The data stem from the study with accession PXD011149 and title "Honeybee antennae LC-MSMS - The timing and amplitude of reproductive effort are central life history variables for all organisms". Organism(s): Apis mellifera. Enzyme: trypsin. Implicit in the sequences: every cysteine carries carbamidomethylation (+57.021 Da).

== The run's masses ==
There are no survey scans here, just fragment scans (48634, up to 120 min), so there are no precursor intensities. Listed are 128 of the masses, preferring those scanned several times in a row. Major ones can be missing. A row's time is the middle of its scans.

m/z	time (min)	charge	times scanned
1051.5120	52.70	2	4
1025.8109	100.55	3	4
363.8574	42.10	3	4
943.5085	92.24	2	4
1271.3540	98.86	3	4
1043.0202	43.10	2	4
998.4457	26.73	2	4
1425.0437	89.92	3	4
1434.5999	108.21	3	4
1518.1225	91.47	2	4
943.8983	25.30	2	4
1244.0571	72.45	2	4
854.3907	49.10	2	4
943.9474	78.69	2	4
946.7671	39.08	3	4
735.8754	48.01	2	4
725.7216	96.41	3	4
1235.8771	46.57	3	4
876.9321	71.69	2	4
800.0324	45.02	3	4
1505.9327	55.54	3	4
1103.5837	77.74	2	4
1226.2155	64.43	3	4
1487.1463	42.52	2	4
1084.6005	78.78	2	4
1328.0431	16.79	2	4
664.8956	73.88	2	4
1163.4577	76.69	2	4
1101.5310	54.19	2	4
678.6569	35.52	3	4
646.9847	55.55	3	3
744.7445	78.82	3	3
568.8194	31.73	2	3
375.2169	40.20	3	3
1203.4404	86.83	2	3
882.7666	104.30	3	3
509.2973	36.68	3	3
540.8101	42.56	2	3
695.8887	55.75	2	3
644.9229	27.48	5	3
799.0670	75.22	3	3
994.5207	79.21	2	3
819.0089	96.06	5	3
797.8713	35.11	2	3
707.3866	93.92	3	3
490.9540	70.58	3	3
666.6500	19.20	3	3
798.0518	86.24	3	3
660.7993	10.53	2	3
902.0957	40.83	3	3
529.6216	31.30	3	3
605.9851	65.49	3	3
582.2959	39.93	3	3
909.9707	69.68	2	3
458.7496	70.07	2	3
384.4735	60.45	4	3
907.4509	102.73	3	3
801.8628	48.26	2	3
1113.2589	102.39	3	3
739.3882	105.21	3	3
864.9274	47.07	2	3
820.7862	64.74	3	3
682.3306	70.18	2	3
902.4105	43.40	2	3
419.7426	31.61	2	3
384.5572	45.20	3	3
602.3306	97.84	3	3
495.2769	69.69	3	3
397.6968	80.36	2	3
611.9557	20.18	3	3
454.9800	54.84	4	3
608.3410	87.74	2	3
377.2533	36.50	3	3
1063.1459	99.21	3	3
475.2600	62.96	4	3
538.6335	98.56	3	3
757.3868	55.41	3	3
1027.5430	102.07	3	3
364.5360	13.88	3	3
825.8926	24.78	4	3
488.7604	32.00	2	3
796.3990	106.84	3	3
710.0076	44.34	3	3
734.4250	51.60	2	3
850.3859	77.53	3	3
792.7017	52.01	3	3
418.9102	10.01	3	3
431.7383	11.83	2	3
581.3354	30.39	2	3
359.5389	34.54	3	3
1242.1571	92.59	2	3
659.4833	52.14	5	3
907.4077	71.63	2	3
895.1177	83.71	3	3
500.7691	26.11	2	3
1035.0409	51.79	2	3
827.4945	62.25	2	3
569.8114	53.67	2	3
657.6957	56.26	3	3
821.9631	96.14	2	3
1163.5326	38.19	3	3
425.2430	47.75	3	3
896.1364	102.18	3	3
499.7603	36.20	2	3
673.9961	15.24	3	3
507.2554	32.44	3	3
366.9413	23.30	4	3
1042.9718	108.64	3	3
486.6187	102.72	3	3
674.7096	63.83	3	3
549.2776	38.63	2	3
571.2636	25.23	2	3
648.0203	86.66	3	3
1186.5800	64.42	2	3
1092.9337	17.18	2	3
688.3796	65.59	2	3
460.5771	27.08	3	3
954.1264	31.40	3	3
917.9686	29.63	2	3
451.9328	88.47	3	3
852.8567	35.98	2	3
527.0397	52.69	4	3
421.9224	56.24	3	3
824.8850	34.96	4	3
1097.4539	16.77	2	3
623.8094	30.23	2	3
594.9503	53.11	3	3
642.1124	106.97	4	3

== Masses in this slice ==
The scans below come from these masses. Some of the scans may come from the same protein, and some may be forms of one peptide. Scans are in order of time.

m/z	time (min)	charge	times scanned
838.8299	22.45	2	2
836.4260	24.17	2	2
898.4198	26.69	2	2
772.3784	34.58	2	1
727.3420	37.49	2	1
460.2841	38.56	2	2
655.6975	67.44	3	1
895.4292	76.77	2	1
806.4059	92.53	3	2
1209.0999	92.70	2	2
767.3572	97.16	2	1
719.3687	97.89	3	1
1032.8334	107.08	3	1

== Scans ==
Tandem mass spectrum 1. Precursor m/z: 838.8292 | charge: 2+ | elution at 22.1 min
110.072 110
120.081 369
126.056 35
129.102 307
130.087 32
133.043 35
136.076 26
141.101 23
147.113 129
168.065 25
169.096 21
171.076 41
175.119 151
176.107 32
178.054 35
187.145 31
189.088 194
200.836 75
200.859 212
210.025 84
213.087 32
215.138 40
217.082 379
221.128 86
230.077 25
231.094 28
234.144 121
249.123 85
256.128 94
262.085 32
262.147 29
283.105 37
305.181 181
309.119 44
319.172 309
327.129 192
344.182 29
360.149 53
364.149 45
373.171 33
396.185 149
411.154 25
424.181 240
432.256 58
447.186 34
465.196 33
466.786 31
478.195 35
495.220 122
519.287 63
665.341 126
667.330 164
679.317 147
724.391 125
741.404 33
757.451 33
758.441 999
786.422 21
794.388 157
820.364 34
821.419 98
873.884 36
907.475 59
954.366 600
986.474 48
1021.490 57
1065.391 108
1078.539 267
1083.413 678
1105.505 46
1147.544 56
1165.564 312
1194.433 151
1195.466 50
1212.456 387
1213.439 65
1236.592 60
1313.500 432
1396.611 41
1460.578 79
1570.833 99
Possible sequences:
  SEFTEEDCCSIGSR 99%
Source protein: E1 ubiquitin-activating enzyme (410958, A0A7M7R561)
Interpreted peaks: imm F = 120.081, imm C(cam) = 133.043, y1 = 175.119, a2 = 189.088, b2 = 217.082, int(FT-CO) = 221.128, int(FT) = 249.123, y2 = 262.147, y3 = 319.172, b3 = 364.149, y4 = 432.256, b4-H2O = 447.186, b4 = 465.196, y5 = 519.287, y6 = 679.317, y8 = 954.366, y9-H2O = 1065.391, y9 = 1083.413, y10-H2O = 1194.433, y10 = 1212.456, y11 = 1313.500, y12 = 1460.578

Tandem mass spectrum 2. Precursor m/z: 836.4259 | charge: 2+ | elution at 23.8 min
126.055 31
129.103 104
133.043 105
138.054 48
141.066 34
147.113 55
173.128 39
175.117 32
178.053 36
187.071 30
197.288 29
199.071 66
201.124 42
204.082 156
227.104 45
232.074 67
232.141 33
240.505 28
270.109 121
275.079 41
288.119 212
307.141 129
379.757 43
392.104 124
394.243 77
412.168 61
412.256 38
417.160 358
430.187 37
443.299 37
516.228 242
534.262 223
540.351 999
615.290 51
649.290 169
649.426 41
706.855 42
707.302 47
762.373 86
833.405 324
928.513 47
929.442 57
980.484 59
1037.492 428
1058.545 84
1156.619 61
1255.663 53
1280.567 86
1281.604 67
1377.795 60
Possible sequences:
  [Acetyl]-SSAEVVESSVDPPAKK 99%
Source protein: E1 ubiquitin-activating enzyme (410958, A0A7M7R561)
Interpreted peaks: y1-H2O = 129.103, y1 = 147.113, b2-H2O = 199.071, b3-H2O = 270.109, b3 = 288.119, int(PPAK) = 394.243, b4 = 417.160, y4 = 443.299, b5 = 516.228, y5 = 540.351, b6 = 615.290, y9 = 928.513, y11 = 1156.619
Likely also present: CACNEGFALDSNTGR (2+, m/z 836.35): y1 = 175.117, b2 = 232.074, y2 = 232.141, b3 = 392.104, y5 = 534.262, y6 = 649.290, y7 = 762.373, y9 = 980.484

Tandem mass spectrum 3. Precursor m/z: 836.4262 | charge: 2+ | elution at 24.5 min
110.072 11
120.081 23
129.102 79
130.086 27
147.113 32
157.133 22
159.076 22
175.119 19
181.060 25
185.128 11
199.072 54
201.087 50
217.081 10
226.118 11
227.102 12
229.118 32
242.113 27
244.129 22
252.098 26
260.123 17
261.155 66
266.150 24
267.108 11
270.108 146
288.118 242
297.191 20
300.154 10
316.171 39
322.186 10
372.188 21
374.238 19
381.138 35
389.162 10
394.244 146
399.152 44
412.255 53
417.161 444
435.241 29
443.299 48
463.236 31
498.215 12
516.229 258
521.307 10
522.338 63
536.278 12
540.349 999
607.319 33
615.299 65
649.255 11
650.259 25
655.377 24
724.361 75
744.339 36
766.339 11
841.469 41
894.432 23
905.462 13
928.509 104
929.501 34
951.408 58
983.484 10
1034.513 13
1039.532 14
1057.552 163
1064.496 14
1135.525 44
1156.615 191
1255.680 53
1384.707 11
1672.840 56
Same precursor as scan 2. The peaks in common include that scan's b4, b5, b6, y1, y4, y5, y9 and y11.
Possible sequences:
  [Acetyl]-SSAEVVESSVDPPAKK 99%
Source protein: E1 ubiquitin-activating enzyme (410958, A0A7M7R561)
Interpreted peaks: y1-H2O = 129.102, y1-NH3 = 130.086, y1 = 147.113, int(SA) = 159.076, b2-H2O = 199.072, int(AE) = 201.087, b2 = 217.081, int(EV) = 229.118, a3 = 260.123, int(PPA) = 266.150, b3-H2O = 270.108, b3 = 288.118, int(PAK) = 297.191, int(AEV) = 300.154, int(PPAK) = 394.244, b4-H2O = 399.152, b4 = 417.161, y4 = 443.299, b5-H2O = 498.215, b5 = 516.229, y5 = 540.349, b6 = 615.299, y6 = 655.377, b7 = 744.339, y8 = 841.469, y9 = 928.509, y10-H2O = 1039.532, y10 = 1057.552, y11 = 1156.615, y12 = 1255.680

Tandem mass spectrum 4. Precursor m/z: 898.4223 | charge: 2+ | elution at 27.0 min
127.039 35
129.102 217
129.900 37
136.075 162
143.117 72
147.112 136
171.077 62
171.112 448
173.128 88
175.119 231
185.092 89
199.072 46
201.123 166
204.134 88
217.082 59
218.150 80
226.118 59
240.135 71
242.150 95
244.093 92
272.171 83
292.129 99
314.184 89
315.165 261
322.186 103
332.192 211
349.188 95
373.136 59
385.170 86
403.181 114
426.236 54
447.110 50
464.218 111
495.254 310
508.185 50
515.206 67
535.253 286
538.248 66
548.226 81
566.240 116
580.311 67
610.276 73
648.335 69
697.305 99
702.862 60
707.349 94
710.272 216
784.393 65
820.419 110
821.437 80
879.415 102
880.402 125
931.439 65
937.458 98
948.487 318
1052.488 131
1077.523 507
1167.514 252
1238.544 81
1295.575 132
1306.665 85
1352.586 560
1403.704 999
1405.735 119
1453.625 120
Possible sequences:
  VAATTGGADDSTTIADMAK 99%
Source protein: E1 ubiquitin-activating enzyme (410958, A0A7M7R561)
Interpreted peaks: y1-H2O = 129.102, a2 = 143.117, y1 = 147.112, b2 = 171.112, y2-NH3 = 201.123, y2 = 218.150, b3 = 242.150, int(GAD) = 244.093, y3 = 349.188, b5-H2O = 426.236, y4 = 464.218, y5 = 535.253, y6 = 648.335, y9 = 937.458, y10 = 1052.488, y11 = 1167.514, y12 = 1238.544, y13 = 1295.575, y14 = 1352.586, y15 = 1453.625
Likely also present: SSSEPTKEQLQQEFR (2+, m/z 897.43): y1 = 175.119, y2 = 322.186, y5 = 707.349, y7 = 948.487, y8 = 1077.523, y10 = 1306.665

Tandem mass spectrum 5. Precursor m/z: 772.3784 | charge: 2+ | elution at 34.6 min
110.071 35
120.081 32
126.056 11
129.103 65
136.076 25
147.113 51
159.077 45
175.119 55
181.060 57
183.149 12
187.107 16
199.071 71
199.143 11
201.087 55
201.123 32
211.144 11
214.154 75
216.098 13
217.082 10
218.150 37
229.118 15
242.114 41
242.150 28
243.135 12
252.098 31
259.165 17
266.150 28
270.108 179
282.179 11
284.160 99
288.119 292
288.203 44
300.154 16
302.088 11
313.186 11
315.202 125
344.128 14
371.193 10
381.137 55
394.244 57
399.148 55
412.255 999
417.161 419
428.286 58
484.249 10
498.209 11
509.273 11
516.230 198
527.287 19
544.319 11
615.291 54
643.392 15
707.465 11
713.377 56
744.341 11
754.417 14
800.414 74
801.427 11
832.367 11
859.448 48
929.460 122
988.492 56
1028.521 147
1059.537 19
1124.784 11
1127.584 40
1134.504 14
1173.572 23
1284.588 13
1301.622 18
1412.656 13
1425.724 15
Relative to scan 2, the neutral mass is about 128.09 Da lighter. Recurring here: that scan's b3, b4, b5 and y1. Moved by the same mass: scan 2's y4 to 315.202 (y3 here), y5 to 412.255 (y4 here), y9 to 800.414 (y8 here), y11 to 1028.521 (y10 here).
Possible sequences:
  [Acetyl]-SSAEVVESSVDPPAK 99%
Source protein: E1 ubiquitin-activating enzyme (410958, A0A7M7R561)
Interpreted peaks: y1-H2O = 129.103, y1 = 147.113, int(SA) = 159.077, int(SV) = 187.107, b2-H2O = 199.071, int(VV) = 199.143, int(AE) = 201.087, y2-NH3 = 201.123, b2 = 217.082, y2 = 218.150, int(EV) = 229.118, int(PPA) = 266.150, b3-H2O = 270.108, b3 = 288.119, int(AEV) = 300.154, y3 = 315.202, y4-H2O = 394.244, b4-H2O = 399.148, y4 = 412.255, b4 = 417.161, y5-H2O = 509.273, b5 = 516.230, y5 = 527.287, y7 = 713.377, b7 = 744.341, y8 = 800.414, y9 = 929.460, y10 = 1028.521, y11 = 1127.584

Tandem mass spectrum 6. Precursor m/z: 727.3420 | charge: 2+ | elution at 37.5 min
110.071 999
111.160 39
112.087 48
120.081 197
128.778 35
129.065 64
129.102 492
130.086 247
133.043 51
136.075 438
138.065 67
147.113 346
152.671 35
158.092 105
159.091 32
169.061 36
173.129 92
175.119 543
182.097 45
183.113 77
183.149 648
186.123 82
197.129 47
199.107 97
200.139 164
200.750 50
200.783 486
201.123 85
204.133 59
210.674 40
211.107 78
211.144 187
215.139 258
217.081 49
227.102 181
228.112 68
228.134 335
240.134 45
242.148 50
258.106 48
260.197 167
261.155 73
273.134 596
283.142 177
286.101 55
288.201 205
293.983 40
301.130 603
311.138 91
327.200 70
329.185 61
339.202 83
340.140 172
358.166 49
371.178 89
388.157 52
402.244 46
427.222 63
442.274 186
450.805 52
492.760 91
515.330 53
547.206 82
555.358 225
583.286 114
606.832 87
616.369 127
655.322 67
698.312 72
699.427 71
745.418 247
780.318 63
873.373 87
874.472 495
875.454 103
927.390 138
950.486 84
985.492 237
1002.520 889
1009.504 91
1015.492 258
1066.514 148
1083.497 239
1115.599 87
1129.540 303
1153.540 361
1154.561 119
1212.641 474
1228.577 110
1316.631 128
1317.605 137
Possible sequences:
  HYSGPLTDCYIK 99%
Source protein: E1 ubiquitin-activating enzyme (410958, A0A7M7R561)
Interpreted peaks: imm H = 110.071, y1-H2O = 129.102, y1-NH3 = 130.086, imm C(cam) = 133.043, imm Y = 136.075, y1 = 147.113, y2 = 260.197, a2 = 273.134, b2 = 301.130, b3 = 388.157, int(PLTD) = 427.222, y4 = 583.286, b6 = 655.322, y5 = 698.312, y8 = 1009.504, y9 = 1066.514, y10 = 1153.540, y11 = 1316.631

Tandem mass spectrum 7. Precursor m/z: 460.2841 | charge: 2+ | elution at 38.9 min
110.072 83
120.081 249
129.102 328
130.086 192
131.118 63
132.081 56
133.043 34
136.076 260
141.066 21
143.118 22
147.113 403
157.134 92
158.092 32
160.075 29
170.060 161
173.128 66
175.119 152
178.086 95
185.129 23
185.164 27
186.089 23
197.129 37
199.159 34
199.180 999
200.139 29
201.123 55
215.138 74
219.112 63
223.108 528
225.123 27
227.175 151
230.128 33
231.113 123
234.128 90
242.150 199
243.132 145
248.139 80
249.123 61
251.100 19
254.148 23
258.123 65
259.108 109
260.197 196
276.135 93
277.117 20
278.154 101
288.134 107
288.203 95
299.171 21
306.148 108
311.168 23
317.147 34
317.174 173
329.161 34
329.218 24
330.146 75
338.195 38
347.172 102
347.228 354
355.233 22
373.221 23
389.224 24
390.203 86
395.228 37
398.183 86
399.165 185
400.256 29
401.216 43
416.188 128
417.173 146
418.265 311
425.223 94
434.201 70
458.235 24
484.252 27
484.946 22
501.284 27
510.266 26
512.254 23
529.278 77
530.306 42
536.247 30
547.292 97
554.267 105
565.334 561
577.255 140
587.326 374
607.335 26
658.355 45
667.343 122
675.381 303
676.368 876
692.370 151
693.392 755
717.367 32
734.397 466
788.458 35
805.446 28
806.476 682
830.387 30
Possible sequences:
  ILQFASLK 99%
Source protein: E1 ubiquitin-activating enzyme (410958, A0A7M7R561)
Interpreted peaks: imm F = 120.081, y1-H2O = 129.102, y1-NH3 = 130.086, y1 = 147.113, a2 = 199.180, y4-NH3++ = 201.123, int(FA) = 219.112, b2 = 227.175, int(LQ) = 242.150, int(QF-CO) = 248.139, y2 = 260.197, int(QF) = 276.135, y3-H2O = 329.218, y6-H2O++ = 338.195, int(QFA) = 347.172, y3 = 347.228, b3 = 355.233, y7-NH3++ = 395.228, y4-H2O = 400.256, y4 = 418.265, int(QFAS) = 434.201, y5 = 565.334, y6-H2O = 675.381, y6-NH3 = 676.368, y6 = 693.392, y7-H2O = 788.458, y7 = 806.476

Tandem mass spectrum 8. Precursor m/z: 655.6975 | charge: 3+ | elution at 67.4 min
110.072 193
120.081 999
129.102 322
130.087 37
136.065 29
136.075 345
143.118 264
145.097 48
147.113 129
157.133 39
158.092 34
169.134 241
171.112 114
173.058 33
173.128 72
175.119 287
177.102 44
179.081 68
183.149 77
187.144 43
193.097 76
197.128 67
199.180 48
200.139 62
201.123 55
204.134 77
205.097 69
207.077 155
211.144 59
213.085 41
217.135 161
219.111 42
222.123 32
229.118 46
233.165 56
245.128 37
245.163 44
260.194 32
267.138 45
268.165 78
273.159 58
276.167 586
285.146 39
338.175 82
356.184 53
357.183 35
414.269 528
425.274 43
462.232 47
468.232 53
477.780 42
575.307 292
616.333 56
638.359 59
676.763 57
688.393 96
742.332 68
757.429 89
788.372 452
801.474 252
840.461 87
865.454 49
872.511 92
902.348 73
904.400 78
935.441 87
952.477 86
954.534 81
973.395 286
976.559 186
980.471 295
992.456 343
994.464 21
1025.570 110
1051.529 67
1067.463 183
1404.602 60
Possible sequences:
  ISEITHANNIALIIADTR 99%
Source protein: E1 ubiquitin-activating enzyme (410958, A0A7M7R561)
Interpreted peaks: imm H = 110.072, y1-NH3 = 158.092, a2 = 173.128, y1 = 175.119, b2 = 201.123, y2 = 276.167, y4 = 462.232, y5 = 575.307, y6 = 688.393, y7 = 801.474, y8 = 872.511, a9 = 952.477, b9 = 980.471

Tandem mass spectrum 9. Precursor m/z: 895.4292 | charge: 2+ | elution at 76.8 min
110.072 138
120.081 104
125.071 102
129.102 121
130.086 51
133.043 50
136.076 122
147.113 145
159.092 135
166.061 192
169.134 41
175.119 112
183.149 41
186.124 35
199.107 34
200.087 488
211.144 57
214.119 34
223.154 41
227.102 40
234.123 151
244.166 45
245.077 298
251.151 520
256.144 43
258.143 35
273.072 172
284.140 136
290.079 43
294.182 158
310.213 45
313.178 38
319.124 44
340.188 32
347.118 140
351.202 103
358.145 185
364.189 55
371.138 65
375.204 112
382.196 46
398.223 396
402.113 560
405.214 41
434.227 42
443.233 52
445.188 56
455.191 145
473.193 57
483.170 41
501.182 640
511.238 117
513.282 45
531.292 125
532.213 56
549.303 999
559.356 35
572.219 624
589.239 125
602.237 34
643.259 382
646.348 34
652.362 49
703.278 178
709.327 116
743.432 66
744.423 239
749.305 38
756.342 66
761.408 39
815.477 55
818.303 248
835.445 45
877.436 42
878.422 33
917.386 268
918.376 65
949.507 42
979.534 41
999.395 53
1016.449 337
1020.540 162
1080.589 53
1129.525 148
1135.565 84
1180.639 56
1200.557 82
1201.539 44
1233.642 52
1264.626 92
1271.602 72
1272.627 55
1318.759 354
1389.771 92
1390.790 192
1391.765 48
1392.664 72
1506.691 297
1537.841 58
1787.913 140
Possible sequences:
  PWNQEDANEFLSLAR 80%
  other 20%
Source protein: E1 ubiquitin-activating enzyme (410958, A0A7M7R561), if the peptide is right
Interpreted peaks: imm F = 120.081, imm W = 159.092, y1 = 175.119, a2 = 256.144, b2 = 284.140, y5 = 559.356, y8 = 949.507, y9 = 1020.540, y10 = 1135.565, y11 = 1264.626, y12 = 1392.664, y13 = 1506.691

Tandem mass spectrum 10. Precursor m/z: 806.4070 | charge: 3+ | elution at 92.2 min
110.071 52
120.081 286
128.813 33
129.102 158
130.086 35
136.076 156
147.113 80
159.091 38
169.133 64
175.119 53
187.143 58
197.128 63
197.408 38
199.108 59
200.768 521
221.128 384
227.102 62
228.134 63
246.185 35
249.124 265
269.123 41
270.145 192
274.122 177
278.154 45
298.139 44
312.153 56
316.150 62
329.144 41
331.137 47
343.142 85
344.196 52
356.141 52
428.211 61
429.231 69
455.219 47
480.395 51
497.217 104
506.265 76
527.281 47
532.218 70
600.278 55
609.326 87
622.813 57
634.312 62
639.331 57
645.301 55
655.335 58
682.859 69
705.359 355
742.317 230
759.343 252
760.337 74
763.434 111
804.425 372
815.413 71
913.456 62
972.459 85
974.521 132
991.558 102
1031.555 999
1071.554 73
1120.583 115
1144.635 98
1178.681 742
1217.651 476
Possible sequences:
  ICSGNLNPMNATIGGIVAQEVMK 99%
Source protein: E1 ubiquitin-activating enzyme (410958, A0A7M7R561)
Interpreted peaks: y1-H2O = 129.102, y1-NH3 = 130.086, y1 = 147.113, int(IGG) = 228.134, b2 = 274.122, y2 = 278.154, int(AQE) = 329.144, b3-H2O = 343.142, int(VAQE) = 428.211, y4 = 506.265, b5 = 532.218, y5 = 634.312, b6 = 645.301, y6 = 705.359, b7-NH3 = 742.317, b7 = 759.343, y7 = 804.425, y9 = 974.521, y10 = 1031.555, y11 = 1144.635

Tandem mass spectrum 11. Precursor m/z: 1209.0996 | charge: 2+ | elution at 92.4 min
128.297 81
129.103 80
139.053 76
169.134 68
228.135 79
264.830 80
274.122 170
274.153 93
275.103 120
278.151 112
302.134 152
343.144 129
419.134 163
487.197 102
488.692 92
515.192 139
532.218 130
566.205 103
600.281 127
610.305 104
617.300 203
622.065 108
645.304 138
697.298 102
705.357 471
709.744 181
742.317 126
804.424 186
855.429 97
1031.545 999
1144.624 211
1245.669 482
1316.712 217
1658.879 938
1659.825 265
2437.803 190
The same neutral mass as scan 10, in a different charge state and at about the same time. Recurring here: that scan's b2, b5, b6, y2, y6, y7, y10 and y11.
Possible sequences:
  ICSGNLNPMNATIGGIVAQEVMK 99%
Source protein: E1 ubiquitin-activating enzyme (410958, A0A7M7R561)
Interpreted peaks: y1-H2O = 129.103, int(NL) = 228.135, b2 = 274.122, y2 = 278.151, b3-H2O = 343.144, int(CSGN) = 419.134, b5-NH3 = 515.192, b5 = 532.218, y5-NH3 = 617.300, b6 = 645.304, y6 = 705.357, b7-NH3 = 742.317, y7 = 804.424, y10 = 1031.545, y11 = 1144.624, y12 = 1245.669, y13 = 1316.712, y16 = 1658.879

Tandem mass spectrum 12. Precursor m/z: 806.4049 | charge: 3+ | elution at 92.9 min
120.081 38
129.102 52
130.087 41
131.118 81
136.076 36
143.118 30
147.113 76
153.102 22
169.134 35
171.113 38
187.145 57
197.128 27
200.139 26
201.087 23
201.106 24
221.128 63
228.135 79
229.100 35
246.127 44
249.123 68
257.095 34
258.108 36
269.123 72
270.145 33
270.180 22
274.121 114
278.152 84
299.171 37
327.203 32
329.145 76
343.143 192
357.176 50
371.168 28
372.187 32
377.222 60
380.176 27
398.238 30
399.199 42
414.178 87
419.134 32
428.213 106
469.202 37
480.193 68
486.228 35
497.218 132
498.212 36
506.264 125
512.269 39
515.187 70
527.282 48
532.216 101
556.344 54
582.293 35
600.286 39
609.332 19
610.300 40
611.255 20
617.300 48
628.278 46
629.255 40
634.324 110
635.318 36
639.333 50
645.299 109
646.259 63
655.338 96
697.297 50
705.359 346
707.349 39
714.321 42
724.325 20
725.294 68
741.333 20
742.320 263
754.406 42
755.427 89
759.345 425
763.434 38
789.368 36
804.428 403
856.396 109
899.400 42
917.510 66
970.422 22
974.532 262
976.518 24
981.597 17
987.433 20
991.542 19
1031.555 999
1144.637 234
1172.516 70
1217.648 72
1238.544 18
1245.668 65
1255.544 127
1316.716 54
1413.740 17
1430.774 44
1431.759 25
Same precursor as scan 10. Recurring here: scan 10's y2, y4, y5, y6, y7, y9, y10 and y11.
Possible sequences:
  ICSGNLNPMNATIGGIVAQEVMK 99%
Source protein: E1 ubiquitin-activating enzyme (410958, A0A7M7R561)
Interpreted peaks: y1-H2O = 129.102, y1-NH3 = 130.087, int(IG-CO) = 143.118, y1 = 147.113, int(IG) = 171.113, int(NL-CO) = 200.139, int(PM-CO) = 201.106, int(NL) = 228.135, int(PM) = 229.100, a2 = 246.127, int(QE) = 258.108, int(GIV) = 270.180, b2 = 274.121, y2 = 278.152, int(VAQ) = 299.171, int(GGIV) = 327.203, int(AQE) = 329.145, b3-H2O = 343.143, int(QEV) = 357.176, int(SGNL) = 372.187, y3 = 377.222, int(GNLN) = 399.199, int(PMNA) = 414.178, int(CSGN) = 419.134, int(VAQE) = 428.213, y4 = 506.264, b5-NH3 = 515.187, b5 = 532.216, y5-NH3 = 617.300, b6-NH3 = 628.278, y5 = 634.324, b6 = 645.299, y6 = 705.359, b7-H2O = 741.333, b7-NH3 = 742.320, b7 = 759.345, y7 = 804.428, b8 = 856.396, y8 = 917.510, b9-NH3 = 970.422, y9 = 974.532, b9 = 987.433, y10 = 1031.555, y11 = 1144.637, b11 = 1172.516, b12-H2O = 1255.544, y13 = 1316.716, y14-NH3 = 1413.740, y14 = 1430.774

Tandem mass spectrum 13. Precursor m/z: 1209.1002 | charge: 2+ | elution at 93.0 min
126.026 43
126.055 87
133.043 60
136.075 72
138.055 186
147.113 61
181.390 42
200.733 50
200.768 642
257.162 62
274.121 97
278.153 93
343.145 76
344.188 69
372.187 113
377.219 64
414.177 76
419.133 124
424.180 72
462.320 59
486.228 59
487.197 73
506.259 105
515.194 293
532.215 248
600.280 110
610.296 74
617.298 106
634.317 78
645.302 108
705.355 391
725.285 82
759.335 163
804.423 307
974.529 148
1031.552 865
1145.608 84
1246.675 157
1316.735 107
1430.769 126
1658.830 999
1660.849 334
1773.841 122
Same precursor as scan 11. The peaks in common include scan 11's b2, b5, b6, y2, y6, y7, y10 and y13.
Possible sequences:
  ICSGNLNPMNATIGGIVAQEVMK 99%
Source protein: E1 ubiquitin-activating enzyme (410958, A0A7M7R561)
Interpreted peaks: imm C(cam) = 133.043, y1 = 147.113, b2 = 274.121, y2 = 278.153, b3-H2O = 343.145, int(SGNL) = 372.187, y3 = 377.219, int(PMNA) = 414.177, int(CSGN) = 419.133, y4 = 506.259, b5-NH3 = 515.194, b5 = 532.215, y5-NH3 = 617.298, y5 = 634.317, b6 = 645.302, y6 = 705.355, b7 = 759.335, y7 = 804.423, y9 = 974.529, y10 = 1031.552, y13 = 1316.735, y14 = 1430.769, y16 = 1658.830

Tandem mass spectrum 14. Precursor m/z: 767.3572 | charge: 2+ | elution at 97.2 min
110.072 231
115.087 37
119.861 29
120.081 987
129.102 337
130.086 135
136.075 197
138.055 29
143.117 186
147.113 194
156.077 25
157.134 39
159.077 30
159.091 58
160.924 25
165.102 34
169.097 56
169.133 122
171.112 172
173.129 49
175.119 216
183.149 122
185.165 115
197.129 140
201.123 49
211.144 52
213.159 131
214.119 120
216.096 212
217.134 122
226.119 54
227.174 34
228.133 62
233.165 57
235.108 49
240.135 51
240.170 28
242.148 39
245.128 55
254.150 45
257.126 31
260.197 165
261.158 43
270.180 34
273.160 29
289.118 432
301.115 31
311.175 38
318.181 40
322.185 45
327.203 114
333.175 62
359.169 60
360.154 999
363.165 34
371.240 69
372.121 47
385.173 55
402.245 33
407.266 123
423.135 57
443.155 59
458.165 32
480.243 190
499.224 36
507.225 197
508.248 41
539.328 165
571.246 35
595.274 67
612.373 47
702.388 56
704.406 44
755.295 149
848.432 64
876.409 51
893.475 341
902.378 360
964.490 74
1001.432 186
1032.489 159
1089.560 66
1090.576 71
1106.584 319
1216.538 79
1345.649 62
Possible sequences:
  GLFSQVFCDFGEK 99%
Source protein: E1 ubiquitin-activating enzyme (410958, A0A7M7R561)
Interpreted peaks: imm F = 120.081, y1-H2O = 129.102, y1-NH3 = 130.086, a2 = 143.117, y1 = 147.113, b2 = 171.112, b3 = 318.181, y3 = 333.175, int(FSQ) = 363.165, int(FCD) = 423.135, y4 = 480.243, y5 = 595.274, y6 = 755.295, y7 = 902.378, y8 = 1001.432, y10 = 1216.538

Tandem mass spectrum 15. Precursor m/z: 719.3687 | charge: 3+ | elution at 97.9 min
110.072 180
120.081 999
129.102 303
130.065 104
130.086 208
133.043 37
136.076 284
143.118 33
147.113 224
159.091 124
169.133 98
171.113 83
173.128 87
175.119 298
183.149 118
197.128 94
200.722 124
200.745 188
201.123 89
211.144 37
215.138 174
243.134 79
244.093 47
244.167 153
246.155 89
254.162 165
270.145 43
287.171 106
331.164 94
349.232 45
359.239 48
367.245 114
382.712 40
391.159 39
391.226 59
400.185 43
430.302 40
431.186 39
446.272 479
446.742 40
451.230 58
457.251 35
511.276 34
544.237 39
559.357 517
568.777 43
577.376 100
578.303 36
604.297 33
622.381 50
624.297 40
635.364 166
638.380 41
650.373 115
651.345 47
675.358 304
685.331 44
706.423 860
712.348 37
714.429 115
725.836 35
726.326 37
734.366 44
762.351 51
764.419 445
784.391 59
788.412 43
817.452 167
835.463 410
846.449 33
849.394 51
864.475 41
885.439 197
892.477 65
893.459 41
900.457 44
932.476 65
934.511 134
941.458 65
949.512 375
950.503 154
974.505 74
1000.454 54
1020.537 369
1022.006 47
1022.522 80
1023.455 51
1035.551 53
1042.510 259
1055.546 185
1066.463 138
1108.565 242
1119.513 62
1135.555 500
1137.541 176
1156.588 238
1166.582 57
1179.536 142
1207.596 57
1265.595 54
Possible sequences:
  LPRPWNQEDANEFLSLAR 99%
Source protein: E1 ubiquitin-activating enzyme (410958, A0A7M7R561)
Interpreted peaks: imm F = 120.081, imm W = 159.091, int(LS-CO) = 173.128, y1 = 175.119, a2 = 183.149, int(LS) = 201.123, b2 = 211.144, int(NE) = 244.093, y2 = 246.155, int(PR) = 254.162, b3-H2O = 349.232, y3 = 359.239, b3 = 367.245, b6++ = 382.712, int(NEF) = 391.159, y4 = 446.272, b7++ = 446.742, y5 = 559.357, b9++ = 568.777, b10++ = 604.297, a5 = 622.381, y11-NH3++ = 624.297, b5 = 650.373, y6 = 706.423, b12++ = 725.836, b6 = 764.419, y7-H2O = 817.452, y7 = 835.463, b7 = 892.477, y8-NH3 = 932.476, y8 = 949.512, y9 = 1020.537, y17++ = 1022.006, b9-NH3 = 1119.513, y10 = 1135.555, b10 = 1207.596

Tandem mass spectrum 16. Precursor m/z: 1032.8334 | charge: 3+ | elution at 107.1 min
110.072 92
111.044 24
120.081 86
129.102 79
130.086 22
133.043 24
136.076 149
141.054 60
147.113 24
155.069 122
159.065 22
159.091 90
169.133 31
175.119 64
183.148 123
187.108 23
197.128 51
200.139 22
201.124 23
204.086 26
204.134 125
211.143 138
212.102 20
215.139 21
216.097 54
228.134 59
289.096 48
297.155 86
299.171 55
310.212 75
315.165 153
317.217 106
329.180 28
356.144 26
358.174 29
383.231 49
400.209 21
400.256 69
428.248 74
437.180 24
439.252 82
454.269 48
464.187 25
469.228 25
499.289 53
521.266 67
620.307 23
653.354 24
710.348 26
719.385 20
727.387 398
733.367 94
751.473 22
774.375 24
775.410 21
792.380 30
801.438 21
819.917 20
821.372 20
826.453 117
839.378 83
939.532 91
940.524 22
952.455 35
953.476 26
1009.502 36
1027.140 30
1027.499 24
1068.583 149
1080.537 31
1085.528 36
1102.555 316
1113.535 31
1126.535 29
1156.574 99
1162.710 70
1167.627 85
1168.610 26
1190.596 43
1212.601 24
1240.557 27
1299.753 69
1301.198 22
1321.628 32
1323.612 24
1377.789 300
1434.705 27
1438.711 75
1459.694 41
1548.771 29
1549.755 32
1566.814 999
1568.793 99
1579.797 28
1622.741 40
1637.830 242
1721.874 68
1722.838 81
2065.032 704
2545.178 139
Possible sequences:
  SVTLHDDALCQISDLGSQFYLTEADIGK 90%
Source protein: E1 ubiquitin-activating enzyme (410958, A0A7M7R561)
Interpreted peaks: imm H = 110.072, imm F = 120.081, y1-H2O = 129.102, y1-NH3 = 130.086, imm C(cam) = 133.043, imm Y = 136.076, y1 = 147.113, b2 = 187.108, y2 = 204.134, y3 = 317.217, b4-H2O = 383.231, y7 = 733.367, y15-H2O++ = 819.917, b8-H2O = 821.372, b8 = 839.378, b9 = 952.455, y9 = 1009.502, parent-NH3+++ = 1027.140, y10 = 1156.574, b11 = 1240.557

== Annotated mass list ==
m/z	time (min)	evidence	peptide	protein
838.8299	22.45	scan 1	SEFTEEDCCSIGSR	E1 ubiquitin-activating enzyme (A0A7M7R561)
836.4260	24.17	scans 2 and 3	[Acetyl]-SSAEVVESSVDPPAKK	E1 ubiquitin-activating enzyme (A0A7M7R561)
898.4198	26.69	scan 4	VAATTGGADDSTTIADMAK	E1 ubiquitin-activating enzyme (A0A7M7R561)
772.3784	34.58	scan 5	[Acetyl]-SSAEVVESSVDPPAK	E1 ubiquitin-activating enzyme (A0A7M7R561)
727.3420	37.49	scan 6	HYSGPLTDCYIK	E1 ubiquitin-activating enzyme (A0A7M7R561)
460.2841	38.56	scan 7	ILQFASLK	E1 ubiquitin-activating enzyme (A0A7M7R561)
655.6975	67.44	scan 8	ISEITHANNIALIIADTR	E1 ubiquitin-activating enzyme (A0A7M7R561)
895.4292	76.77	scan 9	PWNQEDANEFLSLAR (uncertain)	E1 ubiquitin-activating enzyme (A0A7M7R561), if the peptide is right
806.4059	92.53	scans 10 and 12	ICSGNLNPMNATIGGIVAQEVMK	E1 ubiquitin-activating enzyme (A0A7M7R561)
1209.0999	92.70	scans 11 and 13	ICSGNLNPMNATIGGIVAQEVMK	E1 ubiquitin-activating enzyme (A0A7M7R561)
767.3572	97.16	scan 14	GLFSQVFCDFGEK	E1 ubiquitin-activating enzyme (A0A7M7R561)
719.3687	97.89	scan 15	LPRPWNQEDANEFLSLAR	E1 ubiquitin-activating enzyme (A0A7M7R561)
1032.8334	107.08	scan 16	SVTLHDDALCQISDLGSQFYLTEADIGK	E1 ubiquitin-activating enzyme (A0A7M7R561)

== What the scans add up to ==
- Scans 1, 2, 3, 4, 5, 6, 7, 8, 10, 11, 12, 13, 14, 15 and 16: 11 peptides of E1 ubiquitin-activating enzyme (410958, A0A7M7R561). These scans cover residues 2-17, 20-38, 97-124, 145-156, 174-204, 299-306, 345-362, 385-407 and 433-446 of its 1049 residues. Scan 9 may belong here too.